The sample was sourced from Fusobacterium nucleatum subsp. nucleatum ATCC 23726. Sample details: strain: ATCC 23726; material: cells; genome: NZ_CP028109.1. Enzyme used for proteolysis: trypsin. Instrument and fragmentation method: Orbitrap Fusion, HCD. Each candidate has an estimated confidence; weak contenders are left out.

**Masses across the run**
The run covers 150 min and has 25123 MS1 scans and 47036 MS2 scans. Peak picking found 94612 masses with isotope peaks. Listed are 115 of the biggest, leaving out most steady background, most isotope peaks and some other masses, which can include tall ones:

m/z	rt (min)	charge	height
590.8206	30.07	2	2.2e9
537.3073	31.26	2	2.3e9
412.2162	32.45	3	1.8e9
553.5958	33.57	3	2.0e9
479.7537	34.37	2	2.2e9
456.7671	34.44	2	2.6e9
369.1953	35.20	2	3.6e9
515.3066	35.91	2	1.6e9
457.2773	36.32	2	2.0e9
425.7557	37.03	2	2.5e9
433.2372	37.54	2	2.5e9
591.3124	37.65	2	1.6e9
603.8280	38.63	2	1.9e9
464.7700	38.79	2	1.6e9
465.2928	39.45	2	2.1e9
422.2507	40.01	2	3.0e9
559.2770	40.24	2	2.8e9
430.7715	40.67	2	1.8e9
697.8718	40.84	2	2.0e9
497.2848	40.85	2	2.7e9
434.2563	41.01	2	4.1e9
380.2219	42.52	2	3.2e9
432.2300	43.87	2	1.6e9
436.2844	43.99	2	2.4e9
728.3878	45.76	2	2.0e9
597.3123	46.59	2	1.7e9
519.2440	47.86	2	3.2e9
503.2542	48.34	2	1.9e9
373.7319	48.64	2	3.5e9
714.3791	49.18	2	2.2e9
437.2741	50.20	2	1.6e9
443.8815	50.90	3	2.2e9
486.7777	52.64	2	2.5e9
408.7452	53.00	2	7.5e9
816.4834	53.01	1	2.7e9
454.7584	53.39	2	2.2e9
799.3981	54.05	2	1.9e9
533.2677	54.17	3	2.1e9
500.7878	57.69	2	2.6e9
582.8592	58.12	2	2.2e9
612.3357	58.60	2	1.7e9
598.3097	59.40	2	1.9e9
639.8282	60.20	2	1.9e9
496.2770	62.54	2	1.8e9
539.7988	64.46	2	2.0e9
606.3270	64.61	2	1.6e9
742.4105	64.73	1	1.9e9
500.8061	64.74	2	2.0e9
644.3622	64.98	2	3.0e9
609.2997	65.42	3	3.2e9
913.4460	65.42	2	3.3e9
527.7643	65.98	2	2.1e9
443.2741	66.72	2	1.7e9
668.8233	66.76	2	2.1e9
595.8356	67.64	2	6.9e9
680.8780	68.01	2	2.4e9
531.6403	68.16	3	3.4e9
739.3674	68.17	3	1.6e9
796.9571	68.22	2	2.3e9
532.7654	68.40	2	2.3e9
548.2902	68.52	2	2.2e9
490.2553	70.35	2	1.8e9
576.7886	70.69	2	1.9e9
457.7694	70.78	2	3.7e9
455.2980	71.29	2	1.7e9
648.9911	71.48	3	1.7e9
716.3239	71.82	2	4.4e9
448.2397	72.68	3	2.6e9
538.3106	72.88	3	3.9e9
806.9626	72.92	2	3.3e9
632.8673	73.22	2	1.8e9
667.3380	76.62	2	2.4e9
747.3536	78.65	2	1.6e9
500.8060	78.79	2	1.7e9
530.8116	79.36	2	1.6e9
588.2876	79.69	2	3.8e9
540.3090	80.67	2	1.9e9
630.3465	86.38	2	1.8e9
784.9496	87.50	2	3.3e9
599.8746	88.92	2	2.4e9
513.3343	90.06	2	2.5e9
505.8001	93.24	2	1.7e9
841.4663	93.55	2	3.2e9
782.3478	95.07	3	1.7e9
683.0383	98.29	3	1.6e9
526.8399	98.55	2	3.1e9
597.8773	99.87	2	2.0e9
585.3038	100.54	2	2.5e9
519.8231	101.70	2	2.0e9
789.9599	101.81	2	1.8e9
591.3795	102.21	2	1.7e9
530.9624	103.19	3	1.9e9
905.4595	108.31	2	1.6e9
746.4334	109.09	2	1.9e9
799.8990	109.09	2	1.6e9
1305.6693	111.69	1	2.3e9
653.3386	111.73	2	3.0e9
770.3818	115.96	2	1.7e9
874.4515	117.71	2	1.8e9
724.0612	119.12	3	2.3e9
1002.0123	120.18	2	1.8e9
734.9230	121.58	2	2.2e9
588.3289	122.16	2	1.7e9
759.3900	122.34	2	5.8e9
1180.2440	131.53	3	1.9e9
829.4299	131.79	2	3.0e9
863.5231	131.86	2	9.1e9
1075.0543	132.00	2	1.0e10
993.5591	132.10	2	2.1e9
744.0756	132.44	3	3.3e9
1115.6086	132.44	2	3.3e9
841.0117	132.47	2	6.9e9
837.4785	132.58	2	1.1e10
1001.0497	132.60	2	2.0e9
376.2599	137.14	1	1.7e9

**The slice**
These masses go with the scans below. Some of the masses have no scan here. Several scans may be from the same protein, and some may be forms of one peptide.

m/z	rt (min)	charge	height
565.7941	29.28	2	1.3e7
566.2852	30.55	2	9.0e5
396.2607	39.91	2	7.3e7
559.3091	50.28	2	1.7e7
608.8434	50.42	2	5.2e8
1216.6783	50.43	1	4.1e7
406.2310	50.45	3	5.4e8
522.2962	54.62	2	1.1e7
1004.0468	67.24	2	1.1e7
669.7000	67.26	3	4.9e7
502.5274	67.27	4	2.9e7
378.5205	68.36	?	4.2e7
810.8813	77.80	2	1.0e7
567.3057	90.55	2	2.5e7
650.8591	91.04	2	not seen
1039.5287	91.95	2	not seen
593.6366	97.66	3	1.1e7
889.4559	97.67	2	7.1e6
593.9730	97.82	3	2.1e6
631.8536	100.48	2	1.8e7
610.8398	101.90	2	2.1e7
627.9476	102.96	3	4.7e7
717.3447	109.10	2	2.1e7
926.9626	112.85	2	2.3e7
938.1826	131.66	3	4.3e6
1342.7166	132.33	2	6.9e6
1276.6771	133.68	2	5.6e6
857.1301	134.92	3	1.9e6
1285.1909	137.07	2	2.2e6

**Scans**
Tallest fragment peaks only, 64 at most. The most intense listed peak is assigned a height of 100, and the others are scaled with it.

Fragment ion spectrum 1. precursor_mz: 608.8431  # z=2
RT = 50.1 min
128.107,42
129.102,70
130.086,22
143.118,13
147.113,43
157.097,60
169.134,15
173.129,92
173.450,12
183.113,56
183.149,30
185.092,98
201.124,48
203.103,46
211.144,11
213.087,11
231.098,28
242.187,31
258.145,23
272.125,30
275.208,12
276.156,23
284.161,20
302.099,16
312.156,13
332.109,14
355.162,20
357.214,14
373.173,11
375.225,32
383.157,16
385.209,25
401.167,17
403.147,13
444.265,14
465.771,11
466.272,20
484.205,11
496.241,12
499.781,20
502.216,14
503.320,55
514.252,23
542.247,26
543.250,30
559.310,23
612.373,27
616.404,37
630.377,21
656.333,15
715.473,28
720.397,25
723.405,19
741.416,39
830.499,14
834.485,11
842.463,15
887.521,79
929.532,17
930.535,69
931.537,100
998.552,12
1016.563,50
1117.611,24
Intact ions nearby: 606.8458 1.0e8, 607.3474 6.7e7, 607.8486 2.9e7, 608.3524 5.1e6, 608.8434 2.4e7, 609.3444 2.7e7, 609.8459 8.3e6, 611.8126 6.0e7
Proposed peptides:
1. VTEGDVLKVEK [0.99]
Source protein: Large ribosomal subunit protein bL21 (rplU, Q8REI5)
Fragment annotation: 129.102: y1-H2O, 130.086: y1-NH3, 147.113: y1, 173.129: a2, 183.113: b2-H2O, 201.124: b2, 203.103: internal TE-CO, 213.087: internal TE-H2O, 231.098: internal TE, 242.187: internal LK, 258.145: y2-H2O, 272.125: internal GDV, 276.156: y2, 302.099: internal EGD, 312.156: b3-H2O, 357.214: y3-H2O, 375.225: y3, 385.209: internal GDVL, 401.167: internal EGDV, 403.147: internal TEGD, 444.265: y8++, 484.205: b5-H2O, 499.781: y9-H2O++, 502.216: b5, 503.320: y4, 559.310: y10++, 616.404: y5, 715.473: y6, 830.499: y7, 842.463: b8, 887.521: y8, 998.552: y9-H2O, 1016.563: y9, 1117.611: y10

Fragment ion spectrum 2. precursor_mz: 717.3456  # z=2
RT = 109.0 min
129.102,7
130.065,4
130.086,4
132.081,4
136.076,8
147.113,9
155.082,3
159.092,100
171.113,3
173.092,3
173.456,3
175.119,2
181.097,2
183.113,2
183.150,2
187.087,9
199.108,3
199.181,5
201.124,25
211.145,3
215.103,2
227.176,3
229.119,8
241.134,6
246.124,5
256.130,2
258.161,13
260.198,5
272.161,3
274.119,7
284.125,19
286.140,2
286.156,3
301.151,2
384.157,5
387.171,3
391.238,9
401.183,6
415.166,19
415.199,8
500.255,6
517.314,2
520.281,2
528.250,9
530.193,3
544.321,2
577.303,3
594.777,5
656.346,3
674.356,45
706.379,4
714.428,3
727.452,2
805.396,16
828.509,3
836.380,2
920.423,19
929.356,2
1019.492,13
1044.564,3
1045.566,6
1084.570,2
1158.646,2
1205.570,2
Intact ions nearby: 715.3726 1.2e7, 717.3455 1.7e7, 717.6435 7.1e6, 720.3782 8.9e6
Proposed peptides:
1. DLWVDMPGEMLK [0.99]
Source protein: ABC transporter, ATP-binding protein (rbsA, D5RDK3)
Fragment annotation: 129.102: y1-H2O, 130.086: y1-NH3, 147.113: y1, 155.082: internal PG, 159.092: imm W, 201.124: a2, 215.103: internal VD, 229.119: b2, 258.161: internal WV-CO, 260.198: y2, 284.125: internal PGE, 286.156: internal WV, 391.238: y3, 401.183: internal WVD, 415.166: internal MPGE, 415.199: b3, 520.281: y4, 528.250: internal PGEML, 577.303: y5, 594.777: y10-NH3++, 656.346: y6-H2O, 674.356: y6, 805.396: y7, 920.423: y8, 1019.492: y9, 1205.570: y10

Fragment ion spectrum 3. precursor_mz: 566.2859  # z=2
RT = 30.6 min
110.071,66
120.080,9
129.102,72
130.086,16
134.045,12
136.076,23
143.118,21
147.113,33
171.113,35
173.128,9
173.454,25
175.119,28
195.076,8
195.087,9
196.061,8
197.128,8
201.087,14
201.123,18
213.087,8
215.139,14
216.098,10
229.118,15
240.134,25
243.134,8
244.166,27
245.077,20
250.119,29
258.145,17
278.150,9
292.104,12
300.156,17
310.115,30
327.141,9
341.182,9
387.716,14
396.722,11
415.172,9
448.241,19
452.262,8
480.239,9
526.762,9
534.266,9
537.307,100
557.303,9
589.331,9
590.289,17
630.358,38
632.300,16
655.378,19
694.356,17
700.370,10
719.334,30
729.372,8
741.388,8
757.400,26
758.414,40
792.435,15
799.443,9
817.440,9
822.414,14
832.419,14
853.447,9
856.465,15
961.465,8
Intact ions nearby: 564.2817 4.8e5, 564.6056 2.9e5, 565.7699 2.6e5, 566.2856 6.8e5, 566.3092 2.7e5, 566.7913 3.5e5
Proposed peptides:
1. VAELSGGN[Deamidated]QQK [0.75]
2. VAELSGGNQQ[Deamidated]K [0.10]
3. VAELSGGNQ[Deamidated]QK [0.10]
Positional isomers that this scan does not fully resolve.
Source protein: ABC transporter, ATP-binding protein (rbsA, D5RDK3)
Fragment annotation under the best match: 129.102: y1-H2O, 130.086: y1-NH3, 143.118: a2, 147.113: y1, 171.113: b2, 258.145: y2-NH3, 300.156: b3, 557.303: b6, 632.300: y6, 719.334: y7, 832.419: y8, 961.465: y9

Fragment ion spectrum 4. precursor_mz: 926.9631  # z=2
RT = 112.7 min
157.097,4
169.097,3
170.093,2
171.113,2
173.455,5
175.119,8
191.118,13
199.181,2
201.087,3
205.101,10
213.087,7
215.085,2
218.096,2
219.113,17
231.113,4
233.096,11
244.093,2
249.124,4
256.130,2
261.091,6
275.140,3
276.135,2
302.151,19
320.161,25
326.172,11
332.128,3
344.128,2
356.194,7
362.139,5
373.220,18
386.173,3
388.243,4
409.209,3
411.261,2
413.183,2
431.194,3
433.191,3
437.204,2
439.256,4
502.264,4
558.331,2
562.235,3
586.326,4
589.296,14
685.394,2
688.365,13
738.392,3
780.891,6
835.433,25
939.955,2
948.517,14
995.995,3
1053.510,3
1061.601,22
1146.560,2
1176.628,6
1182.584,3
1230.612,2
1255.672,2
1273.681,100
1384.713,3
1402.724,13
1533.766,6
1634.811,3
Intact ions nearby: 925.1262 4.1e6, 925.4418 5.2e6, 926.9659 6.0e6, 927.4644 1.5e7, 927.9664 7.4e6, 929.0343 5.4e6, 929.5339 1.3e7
Proposed peptides:
1. AFTMEPDLLFVSEPTR [0.99]
Source protein: ABC transporter, ATP-binding protein (rbsA, D5RDK3)
Fragment annotation: 175.119: y1, 191.118: a2, 205.101: internal TM-CO, 213.087: internal PD, 215.085: internal TM-H2O, 219.113: b2, 231.113: internal FT-H2O, 233.096: internal TM, 249.124: internal FT, 261.091: internal ME, 302.151: b3-H2O, 320.161: b3, 326.172: internal PDL, 344.128: internal TME-H2O, 356.194: y3-NH3, 362.139: internal TME, 373.220: y3, 433.191: b4-H2O, 439.256: internal PDLL, 502.264: y4, 562.235: b5-H2O, 586.326: internal PDLLF, 589.296: y5, 685.394: internal PDLLFV, 688.365: y6, 835.433: y7, 948.517: y8, 1061.601: y9, 1176.628: y10, 1255.672: y11-H2O, 1273.681: y11, 1384.713: y12-H2O, 1402.724: y12, 1533.766: y13, 1634.811: y14

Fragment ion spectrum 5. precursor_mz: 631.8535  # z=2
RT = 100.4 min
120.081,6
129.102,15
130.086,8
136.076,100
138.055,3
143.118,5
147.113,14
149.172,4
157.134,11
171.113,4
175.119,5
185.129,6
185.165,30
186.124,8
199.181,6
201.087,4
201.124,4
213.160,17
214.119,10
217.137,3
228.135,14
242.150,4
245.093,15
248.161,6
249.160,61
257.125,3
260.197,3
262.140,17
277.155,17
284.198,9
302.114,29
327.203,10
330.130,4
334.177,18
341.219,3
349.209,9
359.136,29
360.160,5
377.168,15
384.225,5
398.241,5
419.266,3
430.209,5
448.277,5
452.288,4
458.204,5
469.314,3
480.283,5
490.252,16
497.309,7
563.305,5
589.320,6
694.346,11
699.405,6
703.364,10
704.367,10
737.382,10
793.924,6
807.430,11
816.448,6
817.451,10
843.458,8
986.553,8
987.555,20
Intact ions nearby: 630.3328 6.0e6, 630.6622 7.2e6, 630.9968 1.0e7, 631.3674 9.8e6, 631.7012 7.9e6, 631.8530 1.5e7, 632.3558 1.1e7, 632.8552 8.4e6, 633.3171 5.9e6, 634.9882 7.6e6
Proposed peptides:
1. YLGLINVIDDK [0.99]
Source protein: ABC transporter, ATP-binding protein (rbsA, D5RDK3)
Fragment annotation: 129.102: y1-H2O, 130.086: y1-NH3, 136.076: imm Y, 143.118: internal LG-CO, 147.113: y1, 171.113: internal LG, 185.165: internal VI-CO, 186.124: internal NV-CO, 213.160: internal VI, 214.119: internal NV, 228.135: internal IN, 249.160: a2, 262.140: y2, 277.155: b2, 284.198: internal LGL, 327.203: internal INV, 334.177: b3, 341.219: internal LIN, 377.168: y3, 398.241: internal GLIN, 490.252: y4, 589.320: y5, 703.364: y6, 816.448: y7, 986.553: y9

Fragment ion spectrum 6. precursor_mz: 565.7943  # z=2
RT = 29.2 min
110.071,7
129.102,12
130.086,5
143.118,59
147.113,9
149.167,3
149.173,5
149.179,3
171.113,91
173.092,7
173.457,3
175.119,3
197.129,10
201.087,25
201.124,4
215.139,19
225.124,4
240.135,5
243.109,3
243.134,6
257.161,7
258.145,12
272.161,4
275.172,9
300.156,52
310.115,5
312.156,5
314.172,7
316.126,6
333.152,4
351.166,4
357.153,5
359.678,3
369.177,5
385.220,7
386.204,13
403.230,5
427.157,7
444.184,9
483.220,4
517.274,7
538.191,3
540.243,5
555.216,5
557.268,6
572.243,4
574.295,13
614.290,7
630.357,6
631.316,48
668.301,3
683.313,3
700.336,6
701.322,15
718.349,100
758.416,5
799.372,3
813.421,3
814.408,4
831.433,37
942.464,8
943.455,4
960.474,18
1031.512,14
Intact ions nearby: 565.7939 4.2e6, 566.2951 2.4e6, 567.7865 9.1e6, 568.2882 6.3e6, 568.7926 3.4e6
Proposed peptides:
1. VAELSGGNQQK [0.99]
Source protein: ABC transporter, ATP-binding protein (rbsA, D5RDK3)
Fragment annotation: 129.102: y1-H2O, 130.086: y1-NH3, 143.118: a2, 147.113: y1, 171.113: b2, 173.092: internal AE-CO, 201.087: internal AE, 201.124: internal LS, 215.139: internal EL-CO, 225.124: internal EL-H2O, 243.109: internal NQ, 243.134: internal EL, 257.161: y2-H2O, 258.145: y2-NH3, 272.161: a3, 275.172: y2, 300.156: b3, 314.172: internal AEL, 316.126: internal SGGN, 351.166: y7-NH3++, 357.153: internal GGNQ, 359.678: y7++, 385.220: y3-H2O, 386.204: y3-NH3, 403.230: y3, 517.274: y4, 557.268: y5-NH3, 574.295: y5, 614.290: y6-NH3, 631.316: y6, 700.336: y7-H2O, 701.322: y7-NH3, 718.349: y7, 813.421: y8-H2O, 814.408: y8-NH3, 831.433: y8, 942.464: y9-H2O, 943.455: y9-NH3, 960.474: y9, 1031.512: y10

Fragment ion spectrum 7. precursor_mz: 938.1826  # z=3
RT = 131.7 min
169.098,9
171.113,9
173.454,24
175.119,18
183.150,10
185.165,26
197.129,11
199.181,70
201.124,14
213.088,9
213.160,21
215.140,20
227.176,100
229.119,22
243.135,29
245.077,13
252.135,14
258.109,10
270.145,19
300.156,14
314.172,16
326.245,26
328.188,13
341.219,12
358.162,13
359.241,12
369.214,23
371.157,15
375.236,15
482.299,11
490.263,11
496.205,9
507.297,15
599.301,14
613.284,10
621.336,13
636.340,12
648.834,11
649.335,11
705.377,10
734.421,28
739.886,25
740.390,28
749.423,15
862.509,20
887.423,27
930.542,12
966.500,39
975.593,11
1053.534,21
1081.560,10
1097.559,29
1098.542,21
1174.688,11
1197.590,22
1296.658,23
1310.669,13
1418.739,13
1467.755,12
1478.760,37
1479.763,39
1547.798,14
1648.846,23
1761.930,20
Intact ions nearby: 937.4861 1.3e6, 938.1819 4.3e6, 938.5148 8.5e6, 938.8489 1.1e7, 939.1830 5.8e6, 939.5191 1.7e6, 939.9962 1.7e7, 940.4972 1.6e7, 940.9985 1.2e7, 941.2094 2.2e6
Proposed peptides:
1. LLVLDEPTAVLTEDEAQILLETMKK [0.99]
Source protein: ABC transporter, ATP-binding protein (rbsA, D5RDK3)
Fragment annotation: 199.181: a2, 227.176: b2, 252.135: internal PTA-H2O, 270.145: internal PTA, 326.245: b3, 328.188: internal VLD, 358.162: internal LDE, 369.214: internal PTAV, 482.299: internal PTAVL, 507.297: y4, 636.340: y5, 749.423: y6, 862.509: y7, 975.593: y8, 1174.688: y10, 1547.798: y13, 1648.846: y14, 1761.930: y15

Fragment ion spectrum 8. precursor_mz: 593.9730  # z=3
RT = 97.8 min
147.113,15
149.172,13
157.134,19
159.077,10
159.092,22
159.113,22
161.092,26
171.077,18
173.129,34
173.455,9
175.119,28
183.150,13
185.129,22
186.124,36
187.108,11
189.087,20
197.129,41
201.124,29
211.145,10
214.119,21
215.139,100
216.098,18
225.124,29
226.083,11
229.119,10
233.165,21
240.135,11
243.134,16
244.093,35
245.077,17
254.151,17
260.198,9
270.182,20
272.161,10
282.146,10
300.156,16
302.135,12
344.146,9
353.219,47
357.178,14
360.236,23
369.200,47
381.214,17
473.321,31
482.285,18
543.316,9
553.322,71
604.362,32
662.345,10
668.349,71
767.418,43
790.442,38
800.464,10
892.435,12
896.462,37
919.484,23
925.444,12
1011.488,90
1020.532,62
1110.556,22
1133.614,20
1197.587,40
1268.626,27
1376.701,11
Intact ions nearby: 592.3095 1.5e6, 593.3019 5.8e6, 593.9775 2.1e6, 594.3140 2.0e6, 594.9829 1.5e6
Proposed peptides:
1. STNVNEITEWMIGRK picked at isotope +2 [0.98]
Source protein: ABC transporter, ATP-binding protein (rbsA, D5RDK3)
Fragment annotation: 147.113: y1, 159.092: imm W, 161.092: a2, 171.077: b2-H2O, 189.087: b2, 357.178: internal NEI, 360.236: y3, 473.321: y4, 604.362: y5, 790.442: y6, 919.484: y7, 1020.532: y8, 1133.614: y9, 1376.701: y11

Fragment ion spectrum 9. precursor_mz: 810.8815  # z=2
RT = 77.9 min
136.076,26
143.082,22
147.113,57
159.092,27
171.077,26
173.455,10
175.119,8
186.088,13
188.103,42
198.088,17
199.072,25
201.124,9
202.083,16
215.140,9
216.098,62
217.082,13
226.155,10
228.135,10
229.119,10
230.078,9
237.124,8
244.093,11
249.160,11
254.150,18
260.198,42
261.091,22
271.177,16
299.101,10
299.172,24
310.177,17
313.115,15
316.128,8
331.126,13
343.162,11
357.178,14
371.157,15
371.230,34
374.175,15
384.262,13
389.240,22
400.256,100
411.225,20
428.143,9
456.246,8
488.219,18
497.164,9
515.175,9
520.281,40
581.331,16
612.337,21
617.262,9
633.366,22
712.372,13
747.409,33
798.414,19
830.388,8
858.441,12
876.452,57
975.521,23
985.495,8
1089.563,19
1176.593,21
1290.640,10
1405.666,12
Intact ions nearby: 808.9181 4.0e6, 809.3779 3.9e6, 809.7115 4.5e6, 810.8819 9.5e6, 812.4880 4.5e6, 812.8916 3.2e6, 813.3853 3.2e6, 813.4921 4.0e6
Proposed peptides:
1. NTDNSNVENLMEIK [0.99]
Source protein: ABC transporter, ATP-binding protein (rbsA, D5RDK3)
Fragment annotation: 147.113: y1, 188.103: a2, 198.088: b2-H2O, 199.072: b2-NH3, 201.124: internal VE-CO, 202.083: internal NS, 216.098: b2, 217.082: internal TD, 228.135: internal NL, 229.119: internal VE, 230.078: internal DN, 244.093: internal EN, 260.198: y2, 261.091: internal ME, 313.115: b3-H2O, 316.128: internal NSN, 331.126: b3, 343.162: internal NVE, 357.178: internal ENL, 371.230: y3-H2O, 374.175: internal LME, 389.240: y3, 428.143: b4-NH3, 456.246: internal VENL, 488.219: internal ENLM, 515.175: b5-NH3, 520.281: y4, 633.366: y5, 747.409: y6, 858.441: y7-H2O, 876.452: y7, 975.521: y8, 1089.563: y9, 1176.593: y10, 1290.640: y11, 1405.666: y12
Probably mixed in: KPSADLWEGQTDEQEMGLTYK [z=3] - 226.155: b2, 310.177: y2, 411.225: y3, 581.331: y5, 612.337: b6, 712.372: y6, 798.414: b7

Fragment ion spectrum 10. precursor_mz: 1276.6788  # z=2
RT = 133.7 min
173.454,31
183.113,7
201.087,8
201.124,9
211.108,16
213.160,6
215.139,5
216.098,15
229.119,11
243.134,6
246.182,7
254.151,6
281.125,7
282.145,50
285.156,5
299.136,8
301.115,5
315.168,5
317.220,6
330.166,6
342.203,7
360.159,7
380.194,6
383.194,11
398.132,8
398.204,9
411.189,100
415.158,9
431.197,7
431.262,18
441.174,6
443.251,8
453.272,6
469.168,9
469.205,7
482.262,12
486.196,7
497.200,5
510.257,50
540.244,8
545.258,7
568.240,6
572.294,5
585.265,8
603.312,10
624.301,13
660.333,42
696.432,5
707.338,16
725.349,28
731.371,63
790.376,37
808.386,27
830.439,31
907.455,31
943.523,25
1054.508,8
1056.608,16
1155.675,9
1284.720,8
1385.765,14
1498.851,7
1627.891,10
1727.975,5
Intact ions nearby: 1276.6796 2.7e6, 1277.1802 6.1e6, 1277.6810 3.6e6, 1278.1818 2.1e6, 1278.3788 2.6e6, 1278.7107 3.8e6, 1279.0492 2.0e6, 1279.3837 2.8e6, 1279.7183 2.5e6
Proposed peptides:
1. LN[Ammonia-loss]AEVNTTVELTEVLLVAGGDNAVK [0.75]
Source protein: Large ribosomal subunit protein bL21 (rplU, Q8REI5), if the peptide is right
Fragment annotation: 183.113: a2, 201.087: internal AE, 201.124: internal TV, 211.108: b2, 213.160: internal VL, 215.139: internal LT, 216.098: internal NT, 229.119: internal EV, 243.134: internal EL, 246.182: y2, 254.151: a3, 282.145: b3, 285.156: internal NAV, 301.115: internal DNA, 315.168: internal VNT, 317.220: y3, 330.166: internal TVE, 342.203: internal VEL, 383.194: a4, 411.189: b4, 431.262: y4, 443.251: internal TVEL, 482.262: a5, 510.257: b5, 603.312: y6, 624.301: b6, 660.333: y7, 707.338: b7-H2O, 725.349: b7, 731.371: y8, 808.386: b8-H2O, 830.439: y9, 907.455: b9-H2O, 943.523: y10, 1054.508: b10, 1056.608: y11, 1155.675: y12, 1284.720: y13, 1385.765: y14, 1498.851: y15, 1627.891: y16

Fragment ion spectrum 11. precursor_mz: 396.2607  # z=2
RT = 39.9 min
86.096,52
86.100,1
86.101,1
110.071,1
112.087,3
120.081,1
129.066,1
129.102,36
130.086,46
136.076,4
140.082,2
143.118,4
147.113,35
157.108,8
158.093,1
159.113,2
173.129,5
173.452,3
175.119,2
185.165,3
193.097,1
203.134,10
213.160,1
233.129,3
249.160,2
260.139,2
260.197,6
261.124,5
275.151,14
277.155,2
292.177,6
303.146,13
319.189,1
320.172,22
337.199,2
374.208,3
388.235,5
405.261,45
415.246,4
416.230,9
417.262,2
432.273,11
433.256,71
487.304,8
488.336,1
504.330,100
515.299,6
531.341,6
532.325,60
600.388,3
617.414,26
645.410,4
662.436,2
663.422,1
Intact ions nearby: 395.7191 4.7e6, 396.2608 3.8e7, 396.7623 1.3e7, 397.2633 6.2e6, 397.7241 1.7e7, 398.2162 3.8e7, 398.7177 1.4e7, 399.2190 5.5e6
Proposed peptides:
1. KAFKGLK [0.35]
Source protein: CvpA family protein (cvpA, D5RAD2), if the peptide is right
Fragment annotation: 86.096: imm L/I, 120.081: imm F, 129.102: y1-H2O, 130.086: y1-NH3, 147.113: y1, 260.197: y2, 504.330: a5, 515.299: b5-NH3, 532.325: b5, 617.414: a6, 645.410: b6, 663.422: y6

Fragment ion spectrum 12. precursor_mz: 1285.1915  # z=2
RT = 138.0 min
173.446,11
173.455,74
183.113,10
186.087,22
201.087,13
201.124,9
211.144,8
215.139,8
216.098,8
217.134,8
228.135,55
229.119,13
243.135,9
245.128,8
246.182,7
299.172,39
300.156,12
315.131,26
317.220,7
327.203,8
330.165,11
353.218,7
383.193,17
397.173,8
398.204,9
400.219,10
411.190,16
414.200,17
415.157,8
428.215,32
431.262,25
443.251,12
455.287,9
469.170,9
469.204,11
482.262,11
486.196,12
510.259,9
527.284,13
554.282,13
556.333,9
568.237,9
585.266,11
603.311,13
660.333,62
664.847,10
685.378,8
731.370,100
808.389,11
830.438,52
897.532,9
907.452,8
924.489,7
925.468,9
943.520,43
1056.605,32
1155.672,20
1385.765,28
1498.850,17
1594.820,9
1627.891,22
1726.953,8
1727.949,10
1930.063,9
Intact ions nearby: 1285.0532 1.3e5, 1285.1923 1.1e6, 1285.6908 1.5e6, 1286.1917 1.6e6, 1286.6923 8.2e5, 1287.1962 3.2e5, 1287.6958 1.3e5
Proposed peptides:
1. LNAEVNTTVELTEVLLVAGGDNAVK [0.98]
Source protein: Large ribosomal subunit protein bL21 (rplU, Q8REI5)
Fragment annotation: 183.113: internal TV-H2O, 186.087: internal NA, 201.087: internal AE, 201.124: internal TV, 215.139: internal LT, 216.098: internal NT, 228.135: b2, 229.119: internal EV, 243.135: internal EL, 246.182: y2, 299.172: b3, 300.156: internal AEV, 315.131: internal NAE, 317.220: y3, 330.165: internal TVE, 400.219: a4, 411.190: b4-NH3, 414.200: internal NAEV, 428.215: b4, 431.262: y4, 443.251: internal TVEL, 455.287: internal EVLL, 510.259: b5-NH3, 527.284: b5, 603.311: y6, 660.333: y7, 731.370: y8, 830.438: y9, 925.468: b9-NH3, 943.520: y10, 1056.605: y11, 1155.672: y12, 1385.765: y14, 1498.850: y15, 1627.891: y16, 1726.953: y17, 1727.949: y17 iso1

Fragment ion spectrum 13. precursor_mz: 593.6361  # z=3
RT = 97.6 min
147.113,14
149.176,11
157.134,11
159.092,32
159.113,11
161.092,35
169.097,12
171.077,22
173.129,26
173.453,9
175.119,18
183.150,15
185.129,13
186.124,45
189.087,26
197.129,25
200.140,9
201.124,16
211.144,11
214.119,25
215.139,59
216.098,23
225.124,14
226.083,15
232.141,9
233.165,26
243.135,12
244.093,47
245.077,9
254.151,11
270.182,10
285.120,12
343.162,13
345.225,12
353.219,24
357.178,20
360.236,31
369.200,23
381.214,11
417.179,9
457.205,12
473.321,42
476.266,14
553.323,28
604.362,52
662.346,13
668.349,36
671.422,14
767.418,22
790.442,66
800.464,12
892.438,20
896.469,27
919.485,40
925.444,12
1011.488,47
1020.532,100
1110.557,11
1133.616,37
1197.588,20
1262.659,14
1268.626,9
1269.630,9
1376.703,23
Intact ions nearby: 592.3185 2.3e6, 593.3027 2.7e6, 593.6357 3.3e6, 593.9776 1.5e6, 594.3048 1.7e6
Proposed peptides:
1. STNVNEITEWMIGRK picked at isotope +1 [0.99]
Source protein: ABC transporter, ATP-binding protein (rbsA, D5RDK3)
Fragment annotation: 147.113: y1, 159.092: imm W, 161.092: a2, 171.077: b2-H2O, 189.087: b2, 285.120: b3-H2O, 343.162: internal VNE, 357.178: internal NEI, 360.236: y3, 417.179: internal TEW, 457.205: internal NVNE, 473.321: y4, 604.362: y5, 790.442: y6, 919.485: y7, 1020.532: y8, 1133.616: y9, 1262.659: y10, 1376.703: y11

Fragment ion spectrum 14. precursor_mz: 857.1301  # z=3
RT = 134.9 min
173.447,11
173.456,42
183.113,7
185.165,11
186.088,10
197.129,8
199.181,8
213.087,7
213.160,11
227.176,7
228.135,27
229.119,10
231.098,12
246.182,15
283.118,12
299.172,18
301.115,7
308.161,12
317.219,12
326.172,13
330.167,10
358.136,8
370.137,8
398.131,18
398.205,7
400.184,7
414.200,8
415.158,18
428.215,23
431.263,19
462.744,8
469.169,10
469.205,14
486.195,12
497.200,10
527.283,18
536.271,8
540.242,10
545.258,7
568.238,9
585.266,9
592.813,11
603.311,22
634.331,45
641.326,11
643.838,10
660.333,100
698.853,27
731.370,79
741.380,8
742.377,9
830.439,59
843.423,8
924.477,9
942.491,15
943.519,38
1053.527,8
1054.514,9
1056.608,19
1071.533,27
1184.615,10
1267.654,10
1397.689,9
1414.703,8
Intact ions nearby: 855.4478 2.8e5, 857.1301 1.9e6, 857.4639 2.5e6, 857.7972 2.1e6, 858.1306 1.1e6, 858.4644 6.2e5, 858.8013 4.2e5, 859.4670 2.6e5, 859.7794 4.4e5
The same neutral mass as scan 12, at another charge, but 3 min earlier. Shared peaks include that scan's y3, y4, y6, y7, y8, y9, y10 and y11.
Proposed peptides:
1. LNAEVNTTVELTEVLLVAGGDNAVK [0.99]
Source protein: Large ribosomal subunit protein bL21 (rplU, Q8REI5)
Fragment annotation: 185.165: internal VL-CO, 186.088: internal NA, 199.181: internal LL-CO, 213.087: internal TE-H2O, 213.160: internal VL, 227.176: internal LL, 228.135: b2, 229.119: internal EV, 231.098: internal TE, 246.182: y2, 299.172: b3, 301.115: internal DNA, 317.219: y3, 330.167: internal TVE, 358.136: internal GDNA, 400.184: internal DNAV, 414.200: internal NAEV, 428.215: b4, 431.263: y4, 527.283: b5, 603.311: y6, 641.326: b6, 660.333: y7, 731.370: y8, 742.377: b7, 830.439: y9, 843.423: b8, 924.477: b9-H2O, 942.491: b9, 943.519: y10, 1053.527: b10-H2O, 1054.514: b10-NH3, 1056.608: y11, 1071.533: b10, 1184.615: b11, 1267.654: b12-H2O, 1397.689: b13-NH3, 1414.703: b13

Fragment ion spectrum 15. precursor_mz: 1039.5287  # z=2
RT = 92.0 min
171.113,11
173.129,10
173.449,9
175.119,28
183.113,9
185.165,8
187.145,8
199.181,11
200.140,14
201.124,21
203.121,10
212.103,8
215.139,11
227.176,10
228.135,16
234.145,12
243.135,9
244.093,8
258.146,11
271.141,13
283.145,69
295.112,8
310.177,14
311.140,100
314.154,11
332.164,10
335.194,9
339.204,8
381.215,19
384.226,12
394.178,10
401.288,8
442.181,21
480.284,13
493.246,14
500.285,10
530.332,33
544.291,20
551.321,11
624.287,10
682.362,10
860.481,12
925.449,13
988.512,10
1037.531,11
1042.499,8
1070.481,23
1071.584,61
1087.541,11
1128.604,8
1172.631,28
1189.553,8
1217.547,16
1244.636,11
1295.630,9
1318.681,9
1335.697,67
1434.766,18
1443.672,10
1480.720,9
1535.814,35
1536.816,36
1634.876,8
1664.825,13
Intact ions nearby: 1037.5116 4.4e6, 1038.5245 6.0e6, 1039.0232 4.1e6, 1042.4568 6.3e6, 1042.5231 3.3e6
Proposed peptides:
1. LGVNLTGQEQINEMAVAYK [0.90]
Source protein: ABC transporter, ATP-binding protein (rbsA, D5RDK3)
Fragment annotation: 171.113: b2, 310.177: y2, 381.215: y3, 384.226: b4, 480.284: y4, 551.321: y5, 682.362: y6, 925.449: y8, 1295.630: y11, 1480.720: y13
Probably mixed in: FYMVTVYTPNSKDELLR [z=2] - 175.119: y1, 311.140: b2, 401.288: y3, 442.181: b3, 530.332: y4, 860.481: y7, 1071.584: y9, 1172.631: y10, 1335.697: y11, 1434.766: y12, 1535.814: y13, 1634.876: y14

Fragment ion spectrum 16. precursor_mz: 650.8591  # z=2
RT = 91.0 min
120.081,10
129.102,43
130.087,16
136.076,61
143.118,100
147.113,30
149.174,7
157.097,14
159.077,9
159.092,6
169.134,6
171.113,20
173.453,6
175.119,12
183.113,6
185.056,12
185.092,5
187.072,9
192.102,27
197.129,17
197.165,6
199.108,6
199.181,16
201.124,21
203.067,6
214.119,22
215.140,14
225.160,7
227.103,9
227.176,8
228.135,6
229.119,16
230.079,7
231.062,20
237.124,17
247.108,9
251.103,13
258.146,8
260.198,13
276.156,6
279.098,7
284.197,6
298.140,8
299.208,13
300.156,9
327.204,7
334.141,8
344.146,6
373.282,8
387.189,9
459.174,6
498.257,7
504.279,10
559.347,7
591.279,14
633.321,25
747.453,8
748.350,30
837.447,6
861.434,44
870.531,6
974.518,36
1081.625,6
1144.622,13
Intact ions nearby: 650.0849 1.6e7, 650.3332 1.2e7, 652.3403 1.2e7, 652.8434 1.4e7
Proposed peptides:
1. GVGLLLDESIER [0.99]
Source protein: ABC transporter, ATP-binding protein (rbsA, D5RDK3)
Fragment annotation: 129.102: a2, 157.097: b2, 175.119: y1, 214.119: b3, 284.197: internal GLL, 299.208: a4, 327.204: b4, 504.279: y4, 633.321: y5, 748.350: y6, 861.434: y7, 974.518: y8, 1144.622: y10

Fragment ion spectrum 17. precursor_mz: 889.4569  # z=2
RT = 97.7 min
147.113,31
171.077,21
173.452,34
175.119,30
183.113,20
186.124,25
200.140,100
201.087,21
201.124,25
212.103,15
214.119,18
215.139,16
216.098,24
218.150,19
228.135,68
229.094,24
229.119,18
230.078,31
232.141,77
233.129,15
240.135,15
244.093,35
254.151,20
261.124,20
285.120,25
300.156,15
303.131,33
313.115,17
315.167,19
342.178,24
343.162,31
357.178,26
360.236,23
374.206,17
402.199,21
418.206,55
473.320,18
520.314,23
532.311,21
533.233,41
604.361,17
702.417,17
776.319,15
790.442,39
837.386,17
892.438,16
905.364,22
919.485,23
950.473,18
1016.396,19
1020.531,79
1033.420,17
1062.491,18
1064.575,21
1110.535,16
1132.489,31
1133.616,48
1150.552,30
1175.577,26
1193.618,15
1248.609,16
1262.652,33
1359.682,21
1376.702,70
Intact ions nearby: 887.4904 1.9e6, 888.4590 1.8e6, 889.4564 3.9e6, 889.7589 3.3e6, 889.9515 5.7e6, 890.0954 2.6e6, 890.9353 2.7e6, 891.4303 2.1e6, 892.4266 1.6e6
Proposed peptides:
1. STNVNEITEWMIGRK [0.90]
Source protein: ABC transporter, ATP-binding protein (rbsA, D5RDK3)
Fragment annotation: 147.113: y1, 171.077: b2-H2O, 285.120: b3-H2O, 303.131: b3, 343.162: internal VNE, 357.178: internal NEI, 360.236: y3, 374.206: a4, 402.199: b4, 473.320: y4, 604.361: y5, 790.442: y6, 919.485: y7, 1020.531: y8, 1133.616: y9, 1262.652: y10, 1359.682: y11-NH3, 1376.702: y11
Probably mixed in: GGLSEAQHGIAELGTIVQEQDDADGR [z=3] - 175.119: y1, 228.135: b3, 232.141: y2, 315.167: b4, 418.206: y4, 533.233: y5, 776.319: y7, 837.386: b9, 905.364: y8, 950.473: b10, 1033.420: y9, 1132.489: y10, 1150.552: b12

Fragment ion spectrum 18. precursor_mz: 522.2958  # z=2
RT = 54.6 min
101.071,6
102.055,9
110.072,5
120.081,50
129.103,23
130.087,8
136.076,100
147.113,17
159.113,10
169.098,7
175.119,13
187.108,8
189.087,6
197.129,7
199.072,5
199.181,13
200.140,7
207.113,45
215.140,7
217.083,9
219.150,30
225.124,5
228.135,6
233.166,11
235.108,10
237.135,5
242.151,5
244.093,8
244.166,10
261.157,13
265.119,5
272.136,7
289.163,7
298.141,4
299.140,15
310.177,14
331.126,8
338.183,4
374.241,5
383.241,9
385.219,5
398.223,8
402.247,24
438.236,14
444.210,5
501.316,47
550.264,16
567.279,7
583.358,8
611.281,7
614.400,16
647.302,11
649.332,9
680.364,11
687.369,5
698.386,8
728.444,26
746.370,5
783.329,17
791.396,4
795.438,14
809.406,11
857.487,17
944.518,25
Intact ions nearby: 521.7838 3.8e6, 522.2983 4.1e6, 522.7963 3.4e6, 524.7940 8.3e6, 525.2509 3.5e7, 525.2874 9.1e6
Proposed peptides:
1. VSENIVLNR [0.99]
Source protein: ABC transporter, ATP-binding protein (rbsA, D5RDK3)
Fragment annotation: 102.055: imm E, 159.113: a2, 169.098: b2-H2O, 175.119: y1, 187.108: b2, 272.136: y2-NH3, 289.163: y2, 298.141: b3-H2O, 331.126: internal SEN, 385.219: y3-NH3, 402.247: y3, 444.210: internal SENI, 501.316: y4, 614.400: y5, 728.444: y6, 857.487: y7, 944.518: y8
Probably mixed in: AYELEGAYK [z=2] - 147.113: y1, 235.108: b2, 310.177: y2, 438.236: y4, 567.279: y5, 680.364: y6, 809.406: y7

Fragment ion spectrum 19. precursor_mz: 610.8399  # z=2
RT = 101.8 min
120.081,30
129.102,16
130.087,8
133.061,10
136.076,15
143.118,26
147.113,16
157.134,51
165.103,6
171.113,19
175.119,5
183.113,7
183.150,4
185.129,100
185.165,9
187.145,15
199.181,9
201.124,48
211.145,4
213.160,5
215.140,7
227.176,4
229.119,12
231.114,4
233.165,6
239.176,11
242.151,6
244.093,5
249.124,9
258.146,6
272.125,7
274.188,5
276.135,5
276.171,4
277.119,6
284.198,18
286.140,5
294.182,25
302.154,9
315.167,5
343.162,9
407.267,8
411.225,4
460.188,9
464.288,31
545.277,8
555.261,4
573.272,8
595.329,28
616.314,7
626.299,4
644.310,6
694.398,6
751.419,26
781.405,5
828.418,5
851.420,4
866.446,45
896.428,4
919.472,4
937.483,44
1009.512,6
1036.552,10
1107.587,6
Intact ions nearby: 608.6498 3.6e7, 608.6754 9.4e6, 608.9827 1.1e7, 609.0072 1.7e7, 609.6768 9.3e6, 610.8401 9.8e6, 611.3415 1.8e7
Proposed peptides:
1. IAVAN[Deamidated]GVMGLFK [0.99]
Source protein: ABC transporter, ATP-binding protein (rbsA, D5RDK3)
Fragment annotation: 120.081: imm F, 129.102: y1-H2O, 130.087: y1-NH3, 143.118: internal AV-CO, 147.113: y1, 157.134: a2, 171.113: internal AV, 185.129: b2, 242.151: internal AVA, 244.093: internal AN[Deamidated]G, 272.125: internal N[Deamidated]GV, 276.171: y2-H2O, 284.198: b3, 286.140: internal VAN[Deamidated], 294.182: y2, 302.154: internal MGL, 343.162: internal VAN[Deamidated]G, 407.267: y3, 464.288: y4, 595.329: y5, 694.398: y6, 751.419: y7, 866.446: y8, 937.483: y9, 1036.552: y10, 1107.587: y11

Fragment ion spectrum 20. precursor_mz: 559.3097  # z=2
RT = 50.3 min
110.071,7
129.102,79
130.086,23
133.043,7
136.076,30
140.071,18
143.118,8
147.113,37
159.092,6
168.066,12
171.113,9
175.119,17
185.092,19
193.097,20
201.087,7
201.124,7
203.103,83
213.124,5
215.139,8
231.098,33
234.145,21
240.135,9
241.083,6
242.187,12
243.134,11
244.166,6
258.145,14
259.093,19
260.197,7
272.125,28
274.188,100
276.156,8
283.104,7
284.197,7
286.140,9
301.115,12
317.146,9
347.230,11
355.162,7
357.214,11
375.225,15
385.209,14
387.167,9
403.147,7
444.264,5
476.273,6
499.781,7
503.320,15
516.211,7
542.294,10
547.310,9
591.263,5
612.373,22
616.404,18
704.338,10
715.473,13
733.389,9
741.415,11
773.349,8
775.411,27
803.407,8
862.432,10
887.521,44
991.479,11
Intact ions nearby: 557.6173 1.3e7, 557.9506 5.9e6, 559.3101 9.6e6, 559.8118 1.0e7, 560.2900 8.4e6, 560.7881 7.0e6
Relative to scan 1, this peptide measures about 99.07 Da lighter. Shared peaks include scan 1's y1, y2, y3, y4, y5, y6, y8 and y8++. Moved by the same mass: scan 1's b5 to 403.147 (b4 here).
Proposed peptides:
1. TEGDVLKVEK [0.99]
Source protein: Large ribosomal subunit protein bL21 (rplU, Q8REI5)
Fragment annotation: 129.102: y1-H2O, 130.086: y1-NH3, 147.113: y1, 203.103: a2, 231.098: b2, 258.145: y2-H2O, 272.125: internal GDV, 276.156: y2, 357.214: y3-H2O, 375.225: y3, 385.209: internal GDVL, 403.147: b4, 444.264: y8++, 499.781: y9-H2O++, 503.320: y4, 616.404: y5, 715.473: y6, 887.521: y8

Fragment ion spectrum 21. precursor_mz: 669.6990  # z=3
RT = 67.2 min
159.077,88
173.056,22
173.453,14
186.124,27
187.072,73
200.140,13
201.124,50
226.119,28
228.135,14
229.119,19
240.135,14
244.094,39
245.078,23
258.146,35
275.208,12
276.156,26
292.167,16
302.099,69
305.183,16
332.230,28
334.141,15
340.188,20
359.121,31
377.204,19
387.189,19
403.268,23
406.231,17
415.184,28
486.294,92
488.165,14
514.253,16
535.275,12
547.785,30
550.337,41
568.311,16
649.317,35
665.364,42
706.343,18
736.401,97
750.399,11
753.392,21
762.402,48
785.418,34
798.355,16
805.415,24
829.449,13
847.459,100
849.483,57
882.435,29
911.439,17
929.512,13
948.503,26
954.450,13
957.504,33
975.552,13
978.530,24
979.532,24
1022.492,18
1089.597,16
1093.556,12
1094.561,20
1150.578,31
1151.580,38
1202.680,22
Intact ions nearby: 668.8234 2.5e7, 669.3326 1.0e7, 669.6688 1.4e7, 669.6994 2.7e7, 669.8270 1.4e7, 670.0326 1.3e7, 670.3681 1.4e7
Proposed peptides:
1. YKGEDLVLNKPTYPLEK [0.99]
Source protein: ABC transporter, ATP-binding protein (rbsA, D5RDK3)
Fragment annotation: 258.146: y2-H2O, 276.156: y2, 292.167: b2, 302.099: internal GED, 340.188: internal PLE, 415.184: internal GEDL, 486.294: y4, 706.343: b6, 750.399: y6, 805.415: b7, 829.449: y7-H2O, 847.459: y7, 975.552: y8, 1089.597: y9, 1202.680: y10

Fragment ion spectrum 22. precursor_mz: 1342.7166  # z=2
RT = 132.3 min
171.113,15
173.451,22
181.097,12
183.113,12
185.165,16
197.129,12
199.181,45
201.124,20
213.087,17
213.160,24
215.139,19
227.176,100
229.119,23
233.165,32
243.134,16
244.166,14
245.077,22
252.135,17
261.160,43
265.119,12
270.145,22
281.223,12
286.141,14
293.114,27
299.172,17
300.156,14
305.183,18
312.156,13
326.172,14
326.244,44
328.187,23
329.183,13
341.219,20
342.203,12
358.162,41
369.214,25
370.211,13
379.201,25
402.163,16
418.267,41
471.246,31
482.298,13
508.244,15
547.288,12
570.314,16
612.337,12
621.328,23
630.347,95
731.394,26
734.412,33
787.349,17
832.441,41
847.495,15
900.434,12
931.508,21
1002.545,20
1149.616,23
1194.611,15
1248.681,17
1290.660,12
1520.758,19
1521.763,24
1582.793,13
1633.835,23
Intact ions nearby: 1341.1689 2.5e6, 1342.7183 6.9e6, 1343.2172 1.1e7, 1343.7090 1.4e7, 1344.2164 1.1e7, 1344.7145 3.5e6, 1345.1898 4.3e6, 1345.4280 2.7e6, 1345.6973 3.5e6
Relative to scan 7, the neutral mass is about 128.11 Da lighter. Recurring here: that scan's b2 and b3. Moved by the same mass: scan 7's y5 to 508.244 (y4 here), y6 to 621.328 (y5 here), y7 to 734.412 (y6 here), y8 to 847.495 (y7 here), y14 to 1520.758 (y13 here).
Proposed peptides:
1. LLVLDEPTAVLTEDEAQILLETMK [0.90]
Source protein: ABC transporter, ATP-binding protein (rbsA, D5RDK3)
Fragment annotation: 199.181: a2, 227.176: b2, 252.135: internal PTA-H2O, 270.145: internal PTA, 326.244: b3, 328.187: internal VLD, 358.162: internal LDE, 369.214: internal PTAV, 379.201: y3, 482.298: internal PTAVL, 508.244: y4, 621.328: y5, 734.412: y6, 847.495: y7, 1290.660: y11, 1520.758: y13, 1521.763: y13 iso1, 1633.835: y14
Probably mixed in: IFITNADVAETYVVFAVTTPDIGTK [z=2] - 261.160: b2, 305.183: y3, 418.267: y4, 630.347: y6, 731.394: y7, 832.441: y8, 931.508: y9, 1002.545: y10, 1149.616: y11, 1248.681: y12

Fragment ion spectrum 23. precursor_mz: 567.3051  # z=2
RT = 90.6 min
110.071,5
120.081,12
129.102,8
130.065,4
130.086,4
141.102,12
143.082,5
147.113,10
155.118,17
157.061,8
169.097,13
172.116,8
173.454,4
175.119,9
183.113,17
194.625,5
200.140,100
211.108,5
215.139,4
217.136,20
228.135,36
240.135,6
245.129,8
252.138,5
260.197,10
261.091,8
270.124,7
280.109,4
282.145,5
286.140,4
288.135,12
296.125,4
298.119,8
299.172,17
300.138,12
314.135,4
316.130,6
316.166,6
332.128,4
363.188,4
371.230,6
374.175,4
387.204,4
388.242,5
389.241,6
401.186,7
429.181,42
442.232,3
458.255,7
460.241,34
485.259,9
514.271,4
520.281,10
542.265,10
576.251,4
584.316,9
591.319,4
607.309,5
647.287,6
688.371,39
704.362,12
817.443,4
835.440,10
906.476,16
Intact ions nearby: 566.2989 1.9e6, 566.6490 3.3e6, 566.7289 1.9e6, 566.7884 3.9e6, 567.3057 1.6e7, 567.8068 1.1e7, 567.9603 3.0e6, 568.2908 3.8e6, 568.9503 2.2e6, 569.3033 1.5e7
Proposed peptides:
1. NIAFPAMEIK [0.99]
Source protein: ABC transporter, ATP-binding protein (rbsA, D5RDK3)
Fragment annotation: 120.081: imm F, 129.102: y1-H2O, 130.086: y1-NH3, 141.102: internal PA-CO, 147.113: y1, 169.097: internal PA, 200.140: a2, 211.108: b2-NH3, 228.135: b2, 245.129: internal FP, 260.197: y2, 261.091: internal ME, 282.145: b3-NH3, 299.172: b3, 300.138: internal PAM, 316.166: internal AFP, 332.128: internal AME, 371.230: y3-H2O, 374.175: internal MEI, 387.204: internal AFPA, 389.241: y3, 429.181: internal PAME, 520.281: y4, 542.265: internal PAMEI, 591.319: y5, 688.371: y6, 835.440: y7, 906.476: y8
Probably mixed in: EWLPFPSEK [z=2] - 316.130: b2, 363.188: y3, 460.241: y4, 607.309: y5, 704.362: y6, 817.443: y7

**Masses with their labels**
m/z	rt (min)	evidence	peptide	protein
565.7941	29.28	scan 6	VAELSGGNQQK	rbsA
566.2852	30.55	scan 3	VAELSGGN[Deamidated]QQK (site uncertain)	rbsA
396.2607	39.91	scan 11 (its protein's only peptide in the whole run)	KAFKGLK (only a guess)	cvpA, if the peptide is right (rests on one peptide)
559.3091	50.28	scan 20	TEGDVLKVEK	rplU
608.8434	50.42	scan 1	VTEGDVLKVEK	rplU
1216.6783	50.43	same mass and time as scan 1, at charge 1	VTEGDVLKVEK	rplU
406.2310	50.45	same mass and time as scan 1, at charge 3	VTEGDVLKVEK	rplU
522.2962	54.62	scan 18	VSENIVLNR	rbsA
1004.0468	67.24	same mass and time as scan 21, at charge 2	YKGEDLVLNKPTYPLEK	rbsA
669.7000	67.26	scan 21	YKGEDLVLNKPTYPLEK	rbsA
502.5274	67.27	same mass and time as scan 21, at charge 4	YKGEDLVLNKPTYPLEK	rbsA
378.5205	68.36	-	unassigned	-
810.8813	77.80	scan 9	NTDNSNVENLMEIK	rbsA
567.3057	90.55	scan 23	NIAFPAMEIK	rbsA
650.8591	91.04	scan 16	GVGLLLDESIER	rbsA
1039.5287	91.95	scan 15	LGVNLTGQEQINEMAVAYK	rbsA
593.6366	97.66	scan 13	STNVNEITEWMIGRK picked at isotope +1	rbsA
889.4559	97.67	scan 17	STNVNEITEWMIGRK	rbsA
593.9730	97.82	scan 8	STNVNEITEWMIGRK picked at isotope +2	rbsA
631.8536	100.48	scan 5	YLGLINVIDDK	rbsA
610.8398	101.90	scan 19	IAVAN[Deamidated]GVMGLFK	rbsA
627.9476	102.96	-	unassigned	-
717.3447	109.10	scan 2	DLWVDMPGEMLK	rbsA
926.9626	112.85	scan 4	AFTMEPDLLFVSEPTR	rbsA
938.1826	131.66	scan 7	LLVLDEPTAVLTEDEAQILLETMKK	rbsA
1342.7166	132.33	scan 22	LLVLDEPTAVLTEDEAQILLETMK	rbsA
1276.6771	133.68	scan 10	LN[Ammonia-loss]AEVNTTVELTEVLLVAGGDNAVK (uncertain)	rplU, if the peptide is right
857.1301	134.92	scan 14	LNAEVNTTVELTEVLLVAGGDNAVK	rplU
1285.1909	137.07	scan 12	LNAEVNTTVELTEVLLVAGGDNAVK	rplU

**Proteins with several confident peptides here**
- Scans 1, 12, 14 and 20: 3 peptides of Large ribosomal subunit protein bL21 (rplU, Q8REI5). These scans cover residues 14-49 of its 104 residues. Scan 10 may belong here too.
- Scans 2, 3, 4, 5, 6, 7, 8, 9, 13, 15, 16, 17, 18, 19, 21, 22 and 23: 14 peptides of ABC transporter, ATP-binding protein (rbsA, D5RDK3). These scans cover residues 102-110, 145-163, 179-203, 244-258, 267-292, 315-326, 333-349, 360-381, 388-398, 422-432 and 438-453 of its 527 residues.